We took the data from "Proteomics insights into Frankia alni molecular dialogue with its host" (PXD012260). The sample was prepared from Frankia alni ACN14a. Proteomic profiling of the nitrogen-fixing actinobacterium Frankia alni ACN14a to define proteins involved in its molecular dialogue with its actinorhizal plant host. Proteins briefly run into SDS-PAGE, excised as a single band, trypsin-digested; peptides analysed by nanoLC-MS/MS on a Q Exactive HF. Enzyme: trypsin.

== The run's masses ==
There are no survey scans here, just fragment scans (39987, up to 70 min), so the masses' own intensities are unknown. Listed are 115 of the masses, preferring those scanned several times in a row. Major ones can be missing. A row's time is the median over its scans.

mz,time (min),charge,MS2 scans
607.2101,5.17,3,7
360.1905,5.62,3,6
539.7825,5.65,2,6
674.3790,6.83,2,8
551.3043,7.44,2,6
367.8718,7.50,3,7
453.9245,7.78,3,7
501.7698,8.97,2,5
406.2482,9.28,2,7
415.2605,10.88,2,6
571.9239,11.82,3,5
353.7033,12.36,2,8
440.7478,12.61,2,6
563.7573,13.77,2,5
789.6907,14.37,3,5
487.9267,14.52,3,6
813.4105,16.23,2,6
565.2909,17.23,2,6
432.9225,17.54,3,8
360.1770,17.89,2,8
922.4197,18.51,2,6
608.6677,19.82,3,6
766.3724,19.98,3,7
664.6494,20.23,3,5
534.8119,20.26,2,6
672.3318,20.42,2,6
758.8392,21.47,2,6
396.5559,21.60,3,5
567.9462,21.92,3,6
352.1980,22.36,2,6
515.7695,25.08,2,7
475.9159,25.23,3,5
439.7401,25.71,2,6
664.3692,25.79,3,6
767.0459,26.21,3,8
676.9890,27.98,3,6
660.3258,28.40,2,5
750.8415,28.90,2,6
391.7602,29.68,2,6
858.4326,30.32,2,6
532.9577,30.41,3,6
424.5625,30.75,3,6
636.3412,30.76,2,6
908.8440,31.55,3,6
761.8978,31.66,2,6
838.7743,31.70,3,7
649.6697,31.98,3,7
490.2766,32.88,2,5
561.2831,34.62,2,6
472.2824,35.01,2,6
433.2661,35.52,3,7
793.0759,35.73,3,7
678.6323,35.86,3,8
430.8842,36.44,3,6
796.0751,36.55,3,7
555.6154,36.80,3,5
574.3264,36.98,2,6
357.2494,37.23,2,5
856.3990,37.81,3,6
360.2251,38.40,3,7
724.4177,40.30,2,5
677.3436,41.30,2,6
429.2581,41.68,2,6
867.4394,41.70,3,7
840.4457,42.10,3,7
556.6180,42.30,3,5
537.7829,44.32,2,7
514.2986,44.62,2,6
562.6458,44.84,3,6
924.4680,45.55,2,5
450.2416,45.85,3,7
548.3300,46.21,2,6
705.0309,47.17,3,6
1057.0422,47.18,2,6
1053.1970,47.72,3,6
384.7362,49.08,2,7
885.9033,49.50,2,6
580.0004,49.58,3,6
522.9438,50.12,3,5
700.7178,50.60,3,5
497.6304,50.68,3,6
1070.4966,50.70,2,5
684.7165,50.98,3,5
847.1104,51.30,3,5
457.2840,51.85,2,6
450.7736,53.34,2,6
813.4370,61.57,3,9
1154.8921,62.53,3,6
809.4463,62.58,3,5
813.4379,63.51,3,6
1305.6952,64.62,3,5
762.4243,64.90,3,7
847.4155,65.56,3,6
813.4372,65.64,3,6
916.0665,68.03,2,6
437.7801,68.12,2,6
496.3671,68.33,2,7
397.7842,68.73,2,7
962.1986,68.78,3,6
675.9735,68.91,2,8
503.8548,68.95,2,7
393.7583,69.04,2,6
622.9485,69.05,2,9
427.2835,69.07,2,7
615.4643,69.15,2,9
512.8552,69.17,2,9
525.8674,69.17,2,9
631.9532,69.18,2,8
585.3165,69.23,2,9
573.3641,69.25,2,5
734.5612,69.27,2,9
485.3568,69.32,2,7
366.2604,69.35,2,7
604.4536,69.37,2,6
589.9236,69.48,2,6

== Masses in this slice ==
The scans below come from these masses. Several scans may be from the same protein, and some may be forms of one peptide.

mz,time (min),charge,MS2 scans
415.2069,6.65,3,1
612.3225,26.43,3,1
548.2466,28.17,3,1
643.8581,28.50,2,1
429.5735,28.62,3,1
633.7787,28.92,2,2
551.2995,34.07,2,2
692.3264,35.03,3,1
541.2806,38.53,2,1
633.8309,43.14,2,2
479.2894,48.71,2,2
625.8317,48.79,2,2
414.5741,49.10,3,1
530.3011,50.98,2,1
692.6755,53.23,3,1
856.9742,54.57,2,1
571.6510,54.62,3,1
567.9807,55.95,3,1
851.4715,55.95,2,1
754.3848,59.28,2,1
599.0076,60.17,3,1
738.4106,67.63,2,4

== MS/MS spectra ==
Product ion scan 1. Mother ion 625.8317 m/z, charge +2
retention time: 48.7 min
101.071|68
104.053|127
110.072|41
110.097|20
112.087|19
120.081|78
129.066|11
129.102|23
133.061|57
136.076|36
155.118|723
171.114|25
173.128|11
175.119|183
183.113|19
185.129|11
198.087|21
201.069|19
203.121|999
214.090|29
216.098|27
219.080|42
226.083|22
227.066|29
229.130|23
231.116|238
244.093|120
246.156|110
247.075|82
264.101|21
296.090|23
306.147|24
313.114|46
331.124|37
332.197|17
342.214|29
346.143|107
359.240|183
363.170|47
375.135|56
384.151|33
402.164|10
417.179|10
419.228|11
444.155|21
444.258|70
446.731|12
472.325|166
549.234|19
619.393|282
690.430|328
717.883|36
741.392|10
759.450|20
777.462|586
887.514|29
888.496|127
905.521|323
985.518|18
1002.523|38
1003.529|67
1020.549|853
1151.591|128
Fragment assignments:
y1 +R 175.119
y2 +A 246.156
y3 +L 359.240
y4 +I 472.325
y5 +F 619.393
y6 +A 690.430
y7 +S 777.462
y8 +Q 905.521
y9 +D 1020.549
y10 +M 1151.591
b2 +VM 231.116
b3 +D 346.143
y2-17 229.130
y3-17 342.214
y7-18 759.450
y8-18 887.514
y8-17 888.496
y8-18^2 444.258
y9-17 1003.529
a2 203.121
internal-LA 185.129
internal-QS-18 198.087
internal-QS 216.098
internal-MD-28 219.080
internal-DQ 244.093
internal-MD 247.075
internal-SAF 306.147
internal-DQS-18 313.114
internal-DQS 331.124
internal-AFI 332.197
internal-MDQ 375.135
internal-DQSA 402.164
internal-SAFI 419.228
imm(Q) 101.071
imm(M) 104.053
imm(R-17) 112.087
imm(F) 120.081
Putative peptide: VMDQSAFILAR 99%

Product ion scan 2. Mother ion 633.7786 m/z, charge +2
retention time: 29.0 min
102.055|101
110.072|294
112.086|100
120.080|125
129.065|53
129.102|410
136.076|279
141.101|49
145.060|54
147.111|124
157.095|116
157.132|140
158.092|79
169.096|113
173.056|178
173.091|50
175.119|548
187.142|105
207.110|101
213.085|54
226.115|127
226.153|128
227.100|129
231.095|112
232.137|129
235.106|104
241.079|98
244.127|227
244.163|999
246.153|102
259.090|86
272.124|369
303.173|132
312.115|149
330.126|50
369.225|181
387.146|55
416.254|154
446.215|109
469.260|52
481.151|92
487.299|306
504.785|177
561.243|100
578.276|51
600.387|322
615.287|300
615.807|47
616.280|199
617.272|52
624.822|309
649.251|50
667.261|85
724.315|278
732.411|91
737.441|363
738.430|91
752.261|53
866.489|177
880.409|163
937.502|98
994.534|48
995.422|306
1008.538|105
Fragment assignments:
y1 +K 147.111
y2 +P 244.163
y4 +SD 446.215
y5 +D 561.243
y6 +Y 724.315
y8 +GV 880.409
y9 +D 995.422
b2 +DG 173.056
b3 +V 272.124
b4 +D 387.146
y1-18 129.102
y2-18 226.153
a2 145.060
a3 244.127
internal-YDSD 481.151
imm(Y) 136.076
Putative peptide: DGVDGVYDSDPK 99%

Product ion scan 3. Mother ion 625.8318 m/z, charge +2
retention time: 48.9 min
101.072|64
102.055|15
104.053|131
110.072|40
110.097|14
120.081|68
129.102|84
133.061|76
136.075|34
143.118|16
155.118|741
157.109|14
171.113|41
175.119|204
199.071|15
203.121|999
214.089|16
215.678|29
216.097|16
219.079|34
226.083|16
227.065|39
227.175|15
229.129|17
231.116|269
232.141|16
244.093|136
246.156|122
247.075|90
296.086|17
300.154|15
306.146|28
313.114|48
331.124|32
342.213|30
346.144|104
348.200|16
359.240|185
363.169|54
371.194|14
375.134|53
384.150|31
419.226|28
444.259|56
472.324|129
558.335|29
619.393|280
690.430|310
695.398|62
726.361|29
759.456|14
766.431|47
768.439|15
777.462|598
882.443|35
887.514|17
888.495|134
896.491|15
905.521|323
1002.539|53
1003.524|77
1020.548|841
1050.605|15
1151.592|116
The same precursor as scan 1 and at about the same time. Recurring here: that scan's y3, y4, y5, y6, y7, y8, y9 and y10.
Fragment assignments:
y1 +R 175.119
y2 +A 246.156
y3 +L 359.240
y4 +I 472.324
y5 +F 619.393
y6 +A 690.430
y7 +S 777.462
y8 +Q 905.521
y9 +D 1020.548
y10 +M 1151.592
b2 +VM 231.116
b3 +D 346.144
y1-18 157.109
y2-17 229.129
y3-17 342.213
y7-18 759.456
y8-18 887.514
y8-17 888.495
y8-18^2 444.259
y9-18 1002.539
y9-17 1003.524
a2 203.121
internal-QS 216.097
internal-MD-28 219.079
internal-IL 227.175
internal-DQ 244.093
internal-MD 247.075
internal-SAF 306.146
internal-DQS-18 313.114
internal-DQS 331.124
internal-MDQ 375.134
internal-SAFI 419.226
imm(Q) 101.072
imm(M) 104.053
imm(F) 120.081
Putative peptide: VMDQSAFILAR 99%

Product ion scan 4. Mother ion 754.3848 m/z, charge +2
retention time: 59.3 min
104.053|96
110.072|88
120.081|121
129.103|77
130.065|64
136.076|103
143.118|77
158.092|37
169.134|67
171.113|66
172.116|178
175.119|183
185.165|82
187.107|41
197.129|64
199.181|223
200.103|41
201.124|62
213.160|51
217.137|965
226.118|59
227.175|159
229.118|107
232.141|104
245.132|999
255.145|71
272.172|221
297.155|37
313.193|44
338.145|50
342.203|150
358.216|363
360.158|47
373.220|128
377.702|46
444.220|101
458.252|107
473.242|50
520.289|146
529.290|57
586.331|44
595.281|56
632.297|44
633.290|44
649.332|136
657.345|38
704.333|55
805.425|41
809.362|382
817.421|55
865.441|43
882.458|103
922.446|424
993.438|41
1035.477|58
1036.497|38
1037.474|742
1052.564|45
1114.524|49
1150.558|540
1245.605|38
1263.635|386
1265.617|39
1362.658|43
Fragment assignments:
y1 +R 175.119
y2 +P 272.172
y3 +T 373.220
y4 +F 520.289
y5 +E 649.332
y6 +C[Carbamidomethyl] 809.362
y7 +L 922.446
y8 +D 1037.474
y9 +L 1150.558
y10 +L 1263.635
b2 +ML 245.132
b3 +L 358.216
b5 +LD 586.331
y1-17 158.092
y2-17 255.145
a2 217.137
internal-LL-28 199.181
internal-LD-28 201.124
internal-LL 227.175
internal-LD 229.118
internal-LLD 342.203
imm(M) 104.053
imm(F) 120.081
Putative peptide: MLLLDLC[Carbamidomethyl]EFTPR 99%

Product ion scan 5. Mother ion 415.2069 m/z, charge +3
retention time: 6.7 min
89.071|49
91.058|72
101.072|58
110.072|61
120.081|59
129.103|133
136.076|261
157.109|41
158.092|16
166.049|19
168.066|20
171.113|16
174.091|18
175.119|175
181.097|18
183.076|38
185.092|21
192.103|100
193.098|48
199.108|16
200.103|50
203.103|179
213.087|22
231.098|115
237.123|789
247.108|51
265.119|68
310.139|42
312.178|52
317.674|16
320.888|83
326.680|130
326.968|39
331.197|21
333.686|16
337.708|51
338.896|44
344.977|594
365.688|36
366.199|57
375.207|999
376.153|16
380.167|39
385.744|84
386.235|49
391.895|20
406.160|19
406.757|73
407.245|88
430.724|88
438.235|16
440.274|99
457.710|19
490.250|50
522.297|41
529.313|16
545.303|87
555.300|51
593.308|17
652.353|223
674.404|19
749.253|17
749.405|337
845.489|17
Fragment assignments:
y1 +R 175.119
y2 +H 312.178
y3 +K 440.274
y4 +D 555.300
y5 +P 652.353
y5^2 326.680
y6 +P 749.405
y6^2 375.207
y8^2 +TE 490.250
b2 +TY 265.119
y1-18 157.109
y1-17 158.092
y5-18^2 317.674
y6-18^2 366.199
y7-18^2 430.724
b2-18 247.108
a2 237.123
internal-PD-28 185.092
internal-TE-28 203.103
internal-PD 213.087
internal-TE 231.098
internal-PPD 310.139
internal-PPDK 438.235
imm(H) 110.072
imm(Y) 136.076
Putative peptide: TYTEPPDKHR 99%

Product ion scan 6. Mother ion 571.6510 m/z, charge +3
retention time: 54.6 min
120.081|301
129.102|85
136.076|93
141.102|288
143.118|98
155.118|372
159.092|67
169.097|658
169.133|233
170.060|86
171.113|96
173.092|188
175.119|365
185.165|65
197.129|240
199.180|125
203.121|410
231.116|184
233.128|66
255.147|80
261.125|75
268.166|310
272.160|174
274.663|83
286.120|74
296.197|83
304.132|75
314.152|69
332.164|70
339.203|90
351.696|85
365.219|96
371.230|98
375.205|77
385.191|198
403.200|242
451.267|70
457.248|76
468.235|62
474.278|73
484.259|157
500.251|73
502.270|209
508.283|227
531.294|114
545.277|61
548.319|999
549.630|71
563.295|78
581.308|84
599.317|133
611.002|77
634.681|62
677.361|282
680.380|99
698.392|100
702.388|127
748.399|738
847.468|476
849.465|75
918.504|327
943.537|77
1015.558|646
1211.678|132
Fragment assignments:
y1 +R 175.119
y3 +YI 451.267
y4 +P 548.319
y4^2 274.663
y5 +E 677.361
y6 +A 748.399
y7 +V 847.468
y8 +A 918.504
y9 +P 1015.558
y9^2 508.283
y11 +PV 1211.678
b2 +VM 231.116
b3 +T 332.164
b4 +A 403.200
b5 +V 502.270
b6 +P 599.317
b7 +V 698.392
y4-17 531.294
b3-18 314.152
b4-18 385.191
b5-18 484.259
b6-18 581.308
b7-18 680.380
a2 203.121
a4 375.205
internal-PA-28 141.102
internal-AV-28 143.118
internal-PA 169.097
internal-VP-28 169.133
internal-AV 171.113
internal-TA 173.092
internal-VP 197.129
internal-PY-28 233.128
internal-PY 261.125
internal-AVP 268.166
internal-TAV 272.160
internal-MTA-18 286.120
internal-VPV 296.197
internal-MTA 304.132
internal-PAVA 339.203
internal-PVPA 365.219
imm(Y) 136.076
Putative peptide: VMTAVPVPAVAEPYIR 99%

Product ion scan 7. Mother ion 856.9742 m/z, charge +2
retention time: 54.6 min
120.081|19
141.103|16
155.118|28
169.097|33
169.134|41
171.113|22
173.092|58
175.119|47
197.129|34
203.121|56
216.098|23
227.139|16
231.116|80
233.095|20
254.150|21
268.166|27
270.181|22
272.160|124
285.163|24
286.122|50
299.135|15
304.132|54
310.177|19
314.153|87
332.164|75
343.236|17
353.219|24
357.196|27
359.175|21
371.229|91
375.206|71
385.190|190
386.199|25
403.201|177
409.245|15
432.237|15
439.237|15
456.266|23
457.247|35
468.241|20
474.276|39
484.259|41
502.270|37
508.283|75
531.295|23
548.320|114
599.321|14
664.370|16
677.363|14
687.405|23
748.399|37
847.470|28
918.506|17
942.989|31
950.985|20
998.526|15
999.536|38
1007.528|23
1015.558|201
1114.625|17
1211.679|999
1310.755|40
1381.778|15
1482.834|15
Same neutral mass as scan 6, in a different charge state and at about the same time. The peaks in common include scan 6's y4, y5, y6, y7, y8, y9, y9^2 and y11.
Fragment assignments:
y1 +R 175.119
y4 +PYI 548.320
y5 +E 677.363
y6 +A 748.399
y7 +V 847.470
y8 +A 918.506
y9 +P 1015.558
y9^2 508.283
y10 +V 1114.625
y11 +P 1211.679
y12 +V 1310.755
y13 +A 1381.778
y14 +T 1482.834
b2 +VM 231.116
b3 +T 332.164
b4 +A 403.201
b5 +V 502.270
b6 +P 599.321
y4-17 531.295
y9-17 998.526
b3-18 314.153
b4-18 385.190
b5-18 484.259
a2 203.121
a4 375.206
a5 474.276
internal-PA-28 141.103
internal-PA 169.097
internal-VP-28 169.134
internal-AV 171.113
internal-TA 173.092
internal-VP 197.129
internal-MT 233.095
internal-TAV-18 254.150
internal-AVP 268.166
internal-TAV 272.160
internal-MTA-18 286.122
internal-MTA 304.132
Putative peptide: VMTAVPVPAVAEPYIR 99%

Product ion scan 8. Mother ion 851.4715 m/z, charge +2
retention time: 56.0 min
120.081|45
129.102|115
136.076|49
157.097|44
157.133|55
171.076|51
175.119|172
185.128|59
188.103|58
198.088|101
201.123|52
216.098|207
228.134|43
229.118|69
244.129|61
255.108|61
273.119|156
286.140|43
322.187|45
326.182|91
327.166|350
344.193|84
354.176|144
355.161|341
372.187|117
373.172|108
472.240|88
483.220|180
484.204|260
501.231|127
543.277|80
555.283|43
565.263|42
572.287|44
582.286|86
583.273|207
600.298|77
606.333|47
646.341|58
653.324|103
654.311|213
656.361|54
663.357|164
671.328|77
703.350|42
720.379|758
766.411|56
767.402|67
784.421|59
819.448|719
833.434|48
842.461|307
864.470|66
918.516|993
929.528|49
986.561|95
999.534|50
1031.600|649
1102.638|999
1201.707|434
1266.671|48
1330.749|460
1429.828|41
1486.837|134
Fragment assignments:
y1 +R 175.119
y2 +F 322.187
y5 +GNL 606.333
y6 +G 663.357
y7 +G 720.379
y8 +V 819.448
y9 +V 918.516
y10 +I 1031.600
y11 +A 1102.638
y12 +V 1201.707
y13 +E 1330.749
y14 +V 1429.828
y15 +G 1486.837
b2 +QS 216.098
b3 +G 273.119
b4 +V 372.187
b5 +E 501.231
b6 +V 600.298
b8 +AI 784.421
y7-17 703.350
b2-18 198.088
b3-18 255.108
b4-18 354.176
b4-17 355.161
b5-18 483.220
b5-17 484.204
b6-18 582.286
b6-17 583.273
b7-18 653.324
b7-17 654.311
b8-18 766.411
a2 188.103
a4 344.193
precursor-18^2 842.461
internal-GV-28 129.102
internal-GV 157.097
internal-AI-28 157.133
internal-AI 185.128
internal-VE-28 201.123
internal-NL 228.134
internal-VE 229.118
internal-SGV 244.129
internal-GVE 286.140
internal-SGVE 373.172
imm(F) 120.081
Putative peptide: QSGVEVAIVVGGGNLFR 99%

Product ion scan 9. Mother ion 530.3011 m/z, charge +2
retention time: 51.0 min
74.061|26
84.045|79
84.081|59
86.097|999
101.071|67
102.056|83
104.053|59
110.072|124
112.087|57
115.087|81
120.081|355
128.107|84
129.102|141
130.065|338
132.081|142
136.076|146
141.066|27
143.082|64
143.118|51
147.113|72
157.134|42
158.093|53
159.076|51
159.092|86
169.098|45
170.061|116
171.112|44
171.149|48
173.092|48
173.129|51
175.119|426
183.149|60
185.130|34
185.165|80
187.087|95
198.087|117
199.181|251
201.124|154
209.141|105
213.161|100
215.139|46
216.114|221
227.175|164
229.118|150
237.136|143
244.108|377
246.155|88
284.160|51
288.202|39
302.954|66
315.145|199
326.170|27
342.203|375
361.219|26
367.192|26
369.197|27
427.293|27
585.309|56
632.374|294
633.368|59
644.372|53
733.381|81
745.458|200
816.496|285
Fragment assignments:
y1 +R 175.119
y3 +SV 361.219
y6 +TGI 632.374
y7 +L 745.458
y8 +A 816.496
b2 +GW 244.108
b3 +A 315.145
y1-17 158.093
a2 216.114
imm(T) 74.061
imm(L/I) 86.097
imm(R-17) 112.087
imm(W) 159.092
Putative peptide: GWALTGISVR 99%

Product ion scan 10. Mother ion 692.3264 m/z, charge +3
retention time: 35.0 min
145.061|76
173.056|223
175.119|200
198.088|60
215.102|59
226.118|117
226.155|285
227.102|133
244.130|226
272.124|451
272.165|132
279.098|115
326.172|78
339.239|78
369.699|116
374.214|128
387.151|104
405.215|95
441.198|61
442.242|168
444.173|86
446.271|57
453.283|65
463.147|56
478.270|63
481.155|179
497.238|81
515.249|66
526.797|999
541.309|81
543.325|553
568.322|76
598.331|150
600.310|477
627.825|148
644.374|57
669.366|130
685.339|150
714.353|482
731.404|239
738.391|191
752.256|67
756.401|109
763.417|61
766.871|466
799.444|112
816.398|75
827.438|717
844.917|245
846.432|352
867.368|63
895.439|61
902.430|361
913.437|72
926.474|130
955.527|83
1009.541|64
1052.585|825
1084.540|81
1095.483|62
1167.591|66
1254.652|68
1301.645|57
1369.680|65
Relative to scan 2, the neutral mass is about 808.41 Da heavier. Recurring here: scan 2's b2, b3 and b4. Shifted by that mass: that scan's y1 to 955.527 (y8 here), y2 to 1052.585 (y9 here), y4 to 1254.652 (y11 here), y5 to 1369.680 (y12 here).
Fragment assignments:
y1 +R 175.119
y3 +AQ 374.214
y5 +PE 600.310
y6 +N 714.353
y7 +I 827.438
y8 +K 955.527
y8^2 478.270
y9 +P 1052.585
y9^2 526.797
y11 +SD 1254.652
y11^2 627.825
y12 +D 1369.680
y12^2 685.339
y13^2 +Y 766.871
y14^2 +V 816.398
y15^2 +G 844.917
y16^2 +D 902.430
b2 +DG 173.056
b3 +V 272.124
b4 +D 387.151
b5 +G 444.173
y7-18^2 405.215
a2 145.061
a3 244.130
internal-VD 215.102
internal-PK 226.155
internal-PE 227.102
internal-YD 279.098
internal-PKI 339.239
internal-PKIN 453.283
internal-YDSD 481.155
Putative peptide: DGVDGVYDSDPKINPEAQR 99%

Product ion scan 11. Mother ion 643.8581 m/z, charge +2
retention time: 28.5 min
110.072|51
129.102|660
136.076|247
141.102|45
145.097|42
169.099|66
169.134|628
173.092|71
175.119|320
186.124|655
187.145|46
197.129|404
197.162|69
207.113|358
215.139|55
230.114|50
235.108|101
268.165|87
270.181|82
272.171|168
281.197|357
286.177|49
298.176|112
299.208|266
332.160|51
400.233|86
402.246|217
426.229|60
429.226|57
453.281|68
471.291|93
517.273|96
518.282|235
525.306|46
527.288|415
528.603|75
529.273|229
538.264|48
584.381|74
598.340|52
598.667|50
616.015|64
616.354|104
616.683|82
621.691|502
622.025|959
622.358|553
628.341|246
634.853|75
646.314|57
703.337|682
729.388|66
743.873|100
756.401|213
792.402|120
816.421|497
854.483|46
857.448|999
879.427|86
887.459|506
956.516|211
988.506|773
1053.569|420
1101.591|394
Fragment assignments:
y1 +R 175.119
y3 +NL 402.246
y4 +D 517.273
y5 +E 646.314
y6 +G 703.337
y7 +L 816.421
y8 +A 887.459
y9 +T 988.506
y10 +L 1101.591
b2 +GK 186.124
b3 +L 299.208
b5 +TA 471.291
b6 +L 584.381
b2-17 169.099
b3-18 281.197
b5-18 453.281
precursor-18^2 634.853
internal-LTA-18 268.165
internal-LTA 286.177
Putative peptide: GKLTALGEDNLR 99%
Another precursor seems to contribute: AYPVTQVEQPR, 2+, precursor 644.34. Ions: b2 235.108, y2 272.171, b3 332.160, y3 400.233, y4 529.273, y5 628.341, y6 756.401, y7 857.448, y8 956.516, y9 1053.569

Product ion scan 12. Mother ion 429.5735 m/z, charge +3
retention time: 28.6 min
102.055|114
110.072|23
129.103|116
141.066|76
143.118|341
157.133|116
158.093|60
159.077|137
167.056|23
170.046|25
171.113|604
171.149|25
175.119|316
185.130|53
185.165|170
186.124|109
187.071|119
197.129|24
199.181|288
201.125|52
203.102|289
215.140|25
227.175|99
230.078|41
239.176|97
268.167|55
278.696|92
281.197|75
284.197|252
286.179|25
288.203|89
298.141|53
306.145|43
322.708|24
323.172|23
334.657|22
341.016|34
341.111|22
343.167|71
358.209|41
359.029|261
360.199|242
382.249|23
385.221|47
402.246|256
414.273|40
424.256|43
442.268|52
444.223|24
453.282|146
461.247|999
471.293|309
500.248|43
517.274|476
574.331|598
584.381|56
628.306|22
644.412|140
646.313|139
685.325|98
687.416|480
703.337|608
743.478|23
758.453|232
The same neutral mass as scan 11, at another charge and at about the same time. Recurring here: scan 11's b2, b5, b6, y1, y3, y4, y5 and y6.
Fragment assignments:
y1 +R 175.119
y2 +L 288.203
y3 +N 402.246
y4 +D 517.274
y5 +E 646.313
y6 +G 703.337
b2 +GK 186.124
b5 +LTA 471.293
b6 +L 584.381
y1-17 158.093
y3-17 385.221
y4-17 500.248
y5-18 628.306
y6-18 685.325
y6-18^2 343.167
b3-18 281.197
b4-18 382.249
b5-18 453.282
internal-LTA-18 268.167
internal-LTA 286.179
internal-KLTA 414.273
imm(E) 102.055
Putative peptide: GKLTALGEDNLR 99%
Another precursor seems to contribute: VALITGGAR, 2+, precursor 429.26. Ions: b2 171.113, b3 284.197, y4 360.199, y5 461.247, y6 574.331, y7 687.416, y8 758.453

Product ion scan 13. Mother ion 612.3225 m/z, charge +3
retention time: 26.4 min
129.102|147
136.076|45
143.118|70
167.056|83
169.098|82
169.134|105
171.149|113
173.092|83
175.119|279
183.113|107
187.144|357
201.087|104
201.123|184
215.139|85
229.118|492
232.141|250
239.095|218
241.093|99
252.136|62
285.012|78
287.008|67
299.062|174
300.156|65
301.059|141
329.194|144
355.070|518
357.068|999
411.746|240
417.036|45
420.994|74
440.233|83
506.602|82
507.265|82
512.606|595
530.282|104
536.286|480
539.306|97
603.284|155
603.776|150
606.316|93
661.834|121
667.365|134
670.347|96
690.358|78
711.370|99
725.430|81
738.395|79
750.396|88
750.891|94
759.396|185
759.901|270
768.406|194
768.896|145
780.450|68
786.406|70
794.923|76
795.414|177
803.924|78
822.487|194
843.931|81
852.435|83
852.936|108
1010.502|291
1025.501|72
Fragment assignments:
y1 +R 175.119
y2 +G 232.141
y4^2 +RD 252.136
y11^2 670.347
y13^2 +PV 768.406
y13^3 512.606
y14^2 +A 803.924
y14^3 536.286
b2 +LD 229.118
b3 +A 300.156
y11-17^2 661.834
y12-17^2 711.370
y13-18^2 759.396
y14-18^2 794.923
y14-17^2 795.414
y15-18^2 852.435
a2 201.123
precursor-18^3 606.316
y13-18^2 iso1 759.901
y15-18^2 iso1 852.936
Putative peptide: LDAPVTLHVDRDRDGR 90%
Another precursor seems to contribute: TIDDLQVAGHR, 2+, precursor 612.82. Ions: b2 215.139, y5 539.306, y6 667.365, y7 780.450, y9 1010.502

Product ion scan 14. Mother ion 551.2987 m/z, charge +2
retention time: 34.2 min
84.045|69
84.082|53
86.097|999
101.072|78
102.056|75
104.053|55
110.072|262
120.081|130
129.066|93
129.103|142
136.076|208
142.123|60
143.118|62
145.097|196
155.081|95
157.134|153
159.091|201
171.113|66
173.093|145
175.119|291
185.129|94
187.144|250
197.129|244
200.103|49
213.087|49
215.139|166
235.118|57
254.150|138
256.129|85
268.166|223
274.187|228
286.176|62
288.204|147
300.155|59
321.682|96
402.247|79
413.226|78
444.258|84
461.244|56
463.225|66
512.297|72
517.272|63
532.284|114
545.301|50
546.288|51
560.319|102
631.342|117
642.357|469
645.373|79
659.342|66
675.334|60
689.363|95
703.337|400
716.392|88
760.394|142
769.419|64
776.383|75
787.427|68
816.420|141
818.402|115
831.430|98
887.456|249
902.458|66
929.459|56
Relative to scan 12, this peptide measures about 185.12 Da lighter. Shared peaks include scan 12's y1, y2, y3, y4 and y6. Moved by the same mass: scan 12's b5 to 286.176 (b3 here).
Fragment assignments:
y1 +R 175.119
y2 +L 288.204
y3 +N 402.247
y4 +D 517.272
y6 +GE 703.337
y7 +L 816.420
y8 +A 887.456
b2 +LT 215.139
b3 +A 286.176
b2-18 197.129
b3-18 268.166
a2 187.144
internal-LGE 300.155
imm(E-18) 84.045
imm(L/I) 86.097
imm(E) 102.056
Putative peptide: LTALGEDNLR 99%

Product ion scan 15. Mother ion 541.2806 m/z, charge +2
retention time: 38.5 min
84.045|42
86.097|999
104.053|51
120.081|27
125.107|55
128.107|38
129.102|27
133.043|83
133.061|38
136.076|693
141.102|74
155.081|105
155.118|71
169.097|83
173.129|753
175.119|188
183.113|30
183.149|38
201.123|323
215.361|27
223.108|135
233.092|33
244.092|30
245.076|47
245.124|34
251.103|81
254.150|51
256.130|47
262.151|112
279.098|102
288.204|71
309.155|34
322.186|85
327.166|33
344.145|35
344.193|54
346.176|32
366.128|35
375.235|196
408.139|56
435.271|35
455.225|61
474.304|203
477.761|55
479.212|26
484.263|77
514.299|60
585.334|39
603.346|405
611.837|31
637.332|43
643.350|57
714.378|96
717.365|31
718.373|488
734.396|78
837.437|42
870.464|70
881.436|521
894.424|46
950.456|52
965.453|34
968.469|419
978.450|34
Fragment assignments:
y1 +R 175.119
y2 +S 262.151
y3 +I 375.235
y4 +V 474.304
y5 +E 603.346
y6 +D 718.373
y7 +Y 881.436
y8 +S 968.469
b2 +LS 201.123
b4 +YD 479.212
y2-17 245.124
y5-18 585.334
y8-18 950.456
b2-18 183.113
b3-18 346.176
a2 173.129
internal-SY-28 223.108
internal-SY-18 233.092
internal-DE 245.076
internal-SY 251.103
internal-YD 279.098
internal-DEV 344.145
internal-SYD 366.128
internal-YDE 408.139
imm(E-18) 84.045
imm(L/I) 86.097
imm(Y) 136.076
Putative peptide: LSYDEVISR 99%

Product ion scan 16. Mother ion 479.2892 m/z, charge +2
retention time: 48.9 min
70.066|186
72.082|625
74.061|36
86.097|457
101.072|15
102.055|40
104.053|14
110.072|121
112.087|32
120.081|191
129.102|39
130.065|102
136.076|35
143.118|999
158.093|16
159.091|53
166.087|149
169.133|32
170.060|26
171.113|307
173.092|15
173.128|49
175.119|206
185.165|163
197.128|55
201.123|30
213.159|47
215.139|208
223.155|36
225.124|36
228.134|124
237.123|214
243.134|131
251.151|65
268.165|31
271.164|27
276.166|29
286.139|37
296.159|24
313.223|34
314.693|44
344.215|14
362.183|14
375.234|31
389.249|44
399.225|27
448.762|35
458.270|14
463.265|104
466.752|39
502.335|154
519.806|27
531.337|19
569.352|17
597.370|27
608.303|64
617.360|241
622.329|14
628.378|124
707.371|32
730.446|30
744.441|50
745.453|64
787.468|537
Fragment assignments:
y1 +R 175.119
y2 +T 276.166
y3 +L 389.249
y4 +L 502.335
y5 +D 617.360
y6 +I 730.446
y7 +G 787.468
b2 +AV 171.113
b3 +G 228.134
y1-17 158.093
a2 143.118
internal-LT-18 197.128
internal-LT 215.139
internal-GID 286.139
internal-GIDL 399.225
imm(V) 72.082
imm(T) 74.061
imm(L/I) 86.097
imm(R-17) 112.087
Putative peptide: AVGIDLLTR 99%

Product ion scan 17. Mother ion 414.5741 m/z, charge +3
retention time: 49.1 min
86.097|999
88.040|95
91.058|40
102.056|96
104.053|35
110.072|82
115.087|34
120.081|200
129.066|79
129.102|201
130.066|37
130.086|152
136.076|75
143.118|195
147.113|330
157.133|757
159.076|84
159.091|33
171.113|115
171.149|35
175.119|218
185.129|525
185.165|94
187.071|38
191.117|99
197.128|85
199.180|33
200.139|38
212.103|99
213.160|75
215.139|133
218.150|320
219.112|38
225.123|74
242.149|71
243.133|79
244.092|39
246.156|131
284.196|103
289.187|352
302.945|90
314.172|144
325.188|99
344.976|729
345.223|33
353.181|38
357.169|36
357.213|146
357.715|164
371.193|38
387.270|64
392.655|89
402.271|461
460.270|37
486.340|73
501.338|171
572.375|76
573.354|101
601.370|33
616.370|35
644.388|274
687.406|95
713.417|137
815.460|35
Fragment assignments:
y1 +K 147.113
y2 +A 218.150
y3 +A 289.187
y4 +L 402.271
y5 +V 501.338
y6 +A 572.375
y7 +D 687.406
y9 +GA 815.460
b2 +AL 185.129
b3 +E 314.172
y1-18 129.102
y1-17 130.086
y2-18 200.139
a2 157.133
internal-GA 129.066
internal-LG-28 143.118
internal-AD-28 159.076
internal-LG 171.113
internal-VL-28 185.165
internal-AD 187.071
internal-VL 213.160
internal-LE-28 215.139
internal-LE-18 225.123
internal-LGA 242.149
internal-LE 243.133
internal-GAD 244.092
internal-AVL 284.196
internal-ELGA 371.193
imm(L/I) 86.097
imm(D) 88.040
imm(E) 102.056
Putative peptide: ALELGADAVLAAK 99%

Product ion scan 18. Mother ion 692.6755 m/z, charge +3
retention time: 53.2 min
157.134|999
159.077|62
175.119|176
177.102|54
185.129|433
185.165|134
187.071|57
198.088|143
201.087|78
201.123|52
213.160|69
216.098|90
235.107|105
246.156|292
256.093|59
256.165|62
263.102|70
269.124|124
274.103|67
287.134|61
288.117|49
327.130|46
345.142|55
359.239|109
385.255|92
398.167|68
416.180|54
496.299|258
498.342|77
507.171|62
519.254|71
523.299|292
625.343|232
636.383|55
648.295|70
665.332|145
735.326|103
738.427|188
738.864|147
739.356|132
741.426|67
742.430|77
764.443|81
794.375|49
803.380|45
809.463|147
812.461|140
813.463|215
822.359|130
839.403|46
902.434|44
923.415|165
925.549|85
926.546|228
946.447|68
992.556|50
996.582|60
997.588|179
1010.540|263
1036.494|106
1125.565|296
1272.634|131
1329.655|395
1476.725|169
Fragment assignments:
y1 +R 175.119
y2 +A 246.156
y3 +L 359.239
y4 +H 496.299
y5 +E 625.343
y6 +L 738.427
y7 +A 809.463
y9 +SN 1010.540
y10 +D 1125.565
y11 +F 1272.634
y12 +G 1329.655
y12^2 665.332
y13 +F 1476.725
y13^2 738.864
y14^2 +E 803.380
y18^2 946.447
b2 +AI 185.129
b3 +A 256.165
y14-18^2 794.375
a2 157.134
internal-SA 159.077
internal-AGS-18 198.088
internal-AE 201.087
internal-AGS 216.098
internal-FD-28 235.107
internal-FD 263.102
internal-AGSA 287.134
internal-SAE 288.117
internal-GSAE 345.142
Putative peptide: AIAGSAEFGFDSNALEHLAR 99%

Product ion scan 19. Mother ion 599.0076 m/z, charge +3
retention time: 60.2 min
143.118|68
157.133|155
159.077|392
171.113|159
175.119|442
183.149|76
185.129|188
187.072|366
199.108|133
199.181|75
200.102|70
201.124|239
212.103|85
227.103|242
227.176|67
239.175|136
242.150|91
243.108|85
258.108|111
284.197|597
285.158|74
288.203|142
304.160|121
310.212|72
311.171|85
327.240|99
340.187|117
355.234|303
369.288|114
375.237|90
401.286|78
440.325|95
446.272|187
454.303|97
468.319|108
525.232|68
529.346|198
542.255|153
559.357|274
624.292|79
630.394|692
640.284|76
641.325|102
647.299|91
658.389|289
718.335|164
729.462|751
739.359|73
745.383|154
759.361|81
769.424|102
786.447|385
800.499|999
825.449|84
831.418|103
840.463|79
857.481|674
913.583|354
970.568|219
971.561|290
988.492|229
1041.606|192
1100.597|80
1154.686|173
Fragment assignments:
y1 +R 175.119
y2 +I 288.203
y3 +L 401.286
y4 +Q 529.346
y5 +E 658.389
y6 +Q 786.447
y7 +A 857.481
y8 +I 970.568
y9 +A 1041.606
y10 +L 1154.686
b2 +DA 187.072
b3 +A 258.108
b6 +GNL 542.255
b7 +V 641.325
b9 +LA 825.449
y6-17 769.424
y7-17 840.463
b6-17 525.232
a2 159.077
internal-AAG 200.102
internal-AGN 243.108
internal-VLA 284.197
internal-GNL 285.158
internal-QLI 355.234
Putative peptide: DAAGNLVLAIAQEQLIR 99%
Another precursor seems to contribute: DIPNVAEEVLADLDER, 3+, precursor 599.97. Ions: y2 304.160, y5 647.299, y6 718.335, b7 739.359, y7 831.418

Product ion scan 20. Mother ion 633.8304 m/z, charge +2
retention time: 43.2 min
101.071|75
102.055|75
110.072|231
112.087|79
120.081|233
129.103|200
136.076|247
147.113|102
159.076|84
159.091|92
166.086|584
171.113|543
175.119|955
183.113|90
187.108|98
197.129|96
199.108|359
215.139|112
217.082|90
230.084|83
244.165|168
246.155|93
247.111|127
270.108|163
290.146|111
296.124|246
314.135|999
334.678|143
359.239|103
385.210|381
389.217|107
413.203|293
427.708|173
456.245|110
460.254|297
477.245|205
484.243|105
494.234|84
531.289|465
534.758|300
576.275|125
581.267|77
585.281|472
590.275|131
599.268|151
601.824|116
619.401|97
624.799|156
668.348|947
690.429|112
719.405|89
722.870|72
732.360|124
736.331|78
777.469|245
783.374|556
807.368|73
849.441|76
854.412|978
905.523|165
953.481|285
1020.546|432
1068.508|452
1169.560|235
Against scan 3, this peptide measures about 16.00 Da heavier. Shared peaks include that scan's y1, y2, y3, y5, y6, y7, y8 and y9. Shifted by that mass: scan 3's b2 to 247.111.
Fragment assignments:
y1 +R 175.119
y2 +A 246.155
y3 +L 359.239
y5 +FI 619.401
y6 +A 690.429
y7 +S 777.469
y8 +Q 905.523
y9 +D 1020.546
b2 +VM[Oxidation] 247.111
b2-64 183.113
imm(Q) 101.071
imm(R-17) 112.087
imm(F) 120.081
Putative peptide: VM[Oxidation]DQSAFILAR 99%

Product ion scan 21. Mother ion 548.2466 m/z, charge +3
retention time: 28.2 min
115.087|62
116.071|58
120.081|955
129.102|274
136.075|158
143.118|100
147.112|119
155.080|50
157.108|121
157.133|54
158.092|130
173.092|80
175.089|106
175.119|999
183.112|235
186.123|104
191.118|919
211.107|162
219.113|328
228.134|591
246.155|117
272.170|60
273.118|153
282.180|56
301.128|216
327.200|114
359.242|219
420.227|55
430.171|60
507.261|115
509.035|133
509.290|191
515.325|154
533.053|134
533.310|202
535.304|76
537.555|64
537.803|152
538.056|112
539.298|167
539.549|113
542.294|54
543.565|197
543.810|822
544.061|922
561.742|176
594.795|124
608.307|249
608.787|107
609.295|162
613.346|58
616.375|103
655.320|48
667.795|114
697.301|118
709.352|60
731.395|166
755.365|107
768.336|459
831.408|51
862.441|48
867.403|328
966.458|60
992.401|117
Fragment assignments: -
Putative peptide: no reliable match

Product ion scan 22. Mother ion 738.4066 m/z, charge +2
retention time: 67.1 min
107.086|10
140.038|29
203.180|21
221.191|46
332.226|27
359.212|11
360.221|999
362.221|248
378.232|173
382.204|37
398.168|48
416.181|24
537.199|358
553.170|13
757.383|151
Fragment assignments: -
Putative peptide: unidentified

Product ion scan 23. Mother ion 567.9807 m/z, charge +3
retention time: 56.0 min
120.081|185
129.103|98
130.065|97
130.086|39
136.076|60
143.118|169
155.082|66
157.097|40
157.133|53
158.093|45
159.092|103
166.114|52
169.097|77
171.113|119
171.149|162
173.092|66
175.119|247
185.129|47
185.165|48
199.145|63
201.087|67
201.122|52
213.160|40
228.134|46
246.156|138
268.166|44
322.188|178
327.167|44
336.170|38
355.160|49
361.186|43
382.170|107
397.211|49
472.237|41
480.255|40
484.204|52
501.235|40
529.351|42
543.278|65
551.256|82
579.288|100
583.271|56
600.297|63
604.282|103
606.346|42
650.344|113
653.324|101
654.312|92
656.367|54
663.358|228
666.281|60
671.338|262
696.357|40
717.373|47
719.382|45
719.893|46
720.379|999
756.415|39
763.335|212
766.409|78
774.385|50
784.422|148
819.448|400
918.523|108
The same neutral mass as scan 8, at another charge and at about the same time. Shared peaks include that scan's b6, b8, y1, y2, y6, y7, y8 and y9.
Fragment assignments:
y1 +R 175.119
y2 +F 322.188
y6 663.358
y7 +G 720.379
y8 +V 819.448
y9 +V 918.523
b5 501.235
b6 +V 600.297
b7 +A 671.338
b8 +I 784.422
y1-17 158.093
b4-17 355.160
b5-17 484.204
b6-17 583.271
b7-18 653.324
b7-17 654.312
b8-18 766.409
internal-GV-28 129.103
internal-VA-28 143.118
internal-GV 157.097
internal-AI-28 157.133
internal-VA 171.113
internal-VV-28 171.149
internal-AI 185.129
internal-IV-28 185.165
internal-VV 199.145
internal-IV 213.160
internal-NL 228.134
imm(F) 120.081
Putative peptide: QSGVEVAIVVGGGNLFR 99%

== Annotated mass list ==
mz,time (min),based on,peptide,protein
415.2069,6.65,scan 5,TYTEPPDKHR,Acyl-CoA thioesterase II (Q0RLF8)
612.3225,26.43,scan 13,LDAPVTLHVDRDRDGR,Acyl-CoA thioesterase II (Q0RLF8)
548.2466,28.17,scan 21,not assigned,-
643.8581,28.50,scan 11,GKLTALGEDNLR,pyrH
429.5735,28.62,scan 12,GKLTALGEDNLR,pyrH
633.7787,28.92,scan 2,DGVDGVYDSDPK,pyrH
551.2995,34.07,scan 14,LTALGEDNLR,pyrH
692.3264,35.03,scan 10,DGVDGVYDSDPKINPEAQR,pyrH
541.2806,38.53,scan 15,LSYDEVISR,pyrH
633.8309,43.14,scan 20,VM[Oxidation]DQSAFILAR,pyrH
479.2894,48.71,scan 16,AVGIDLLTR,FRAAL5401
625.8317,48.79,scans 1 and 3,VMDQSAFILAR,pyrH
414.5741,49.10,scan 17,ALELGADAVLAAK,pyrH
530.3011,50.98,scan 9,GWALTGISVR,FRAAL5401
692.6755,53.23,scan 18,AIAGSAEFGFDSNALEHLAR,pyrH
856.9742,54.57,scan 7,VMTAVPVPAVAEPYIR,pyrH
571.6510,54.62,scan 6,VMTAVPVPAVAEPYIR,pyrH
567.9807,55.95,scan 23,QSGVEVAIVVGGGNLFR,pyrH
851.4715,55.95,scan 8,QSGVEVAIVVGGGNLFR,pyrH
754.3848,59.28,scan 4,MLLLDLC[Carbamidomethyl]EFTPR,Acyl-CoA thioesterase II (Q0RLF8)
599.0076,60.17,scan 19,DAAGNLVLAIAQEQLIR,Acyl-CoA thioesterase II (Q0RLF8)
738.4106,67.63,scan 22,not assigned,-

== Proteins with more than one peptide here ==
- Scans 1, 2, 3, 6, 7, 8, 10, 11, 12, 14, 15, 17, 18, 20 and 23: 10 peptides of Uridylate kinase (pyrH, Q0RBL9). These scans cover residues 15-34, 41-57, 88-115, 149-180, 184-192 and 196-206 of its 256 residues.
- Scans 4, 5, 13 and 19: 4 peptides of Acyl-CoA thioesterase II (FRAAL3002, Q0RLF8). These scans cover residues 73-88, 129-150 and 245-261 of its 271 residues.
- Scans 9 and 16: 2 peptides of Putative S-adenosyl-L-methionine-dependent methyltransferase FRAAL5401 (FRAAL5401, Q0RES2). These scans cover residues 50-58 and 264-273 of its 306 residues.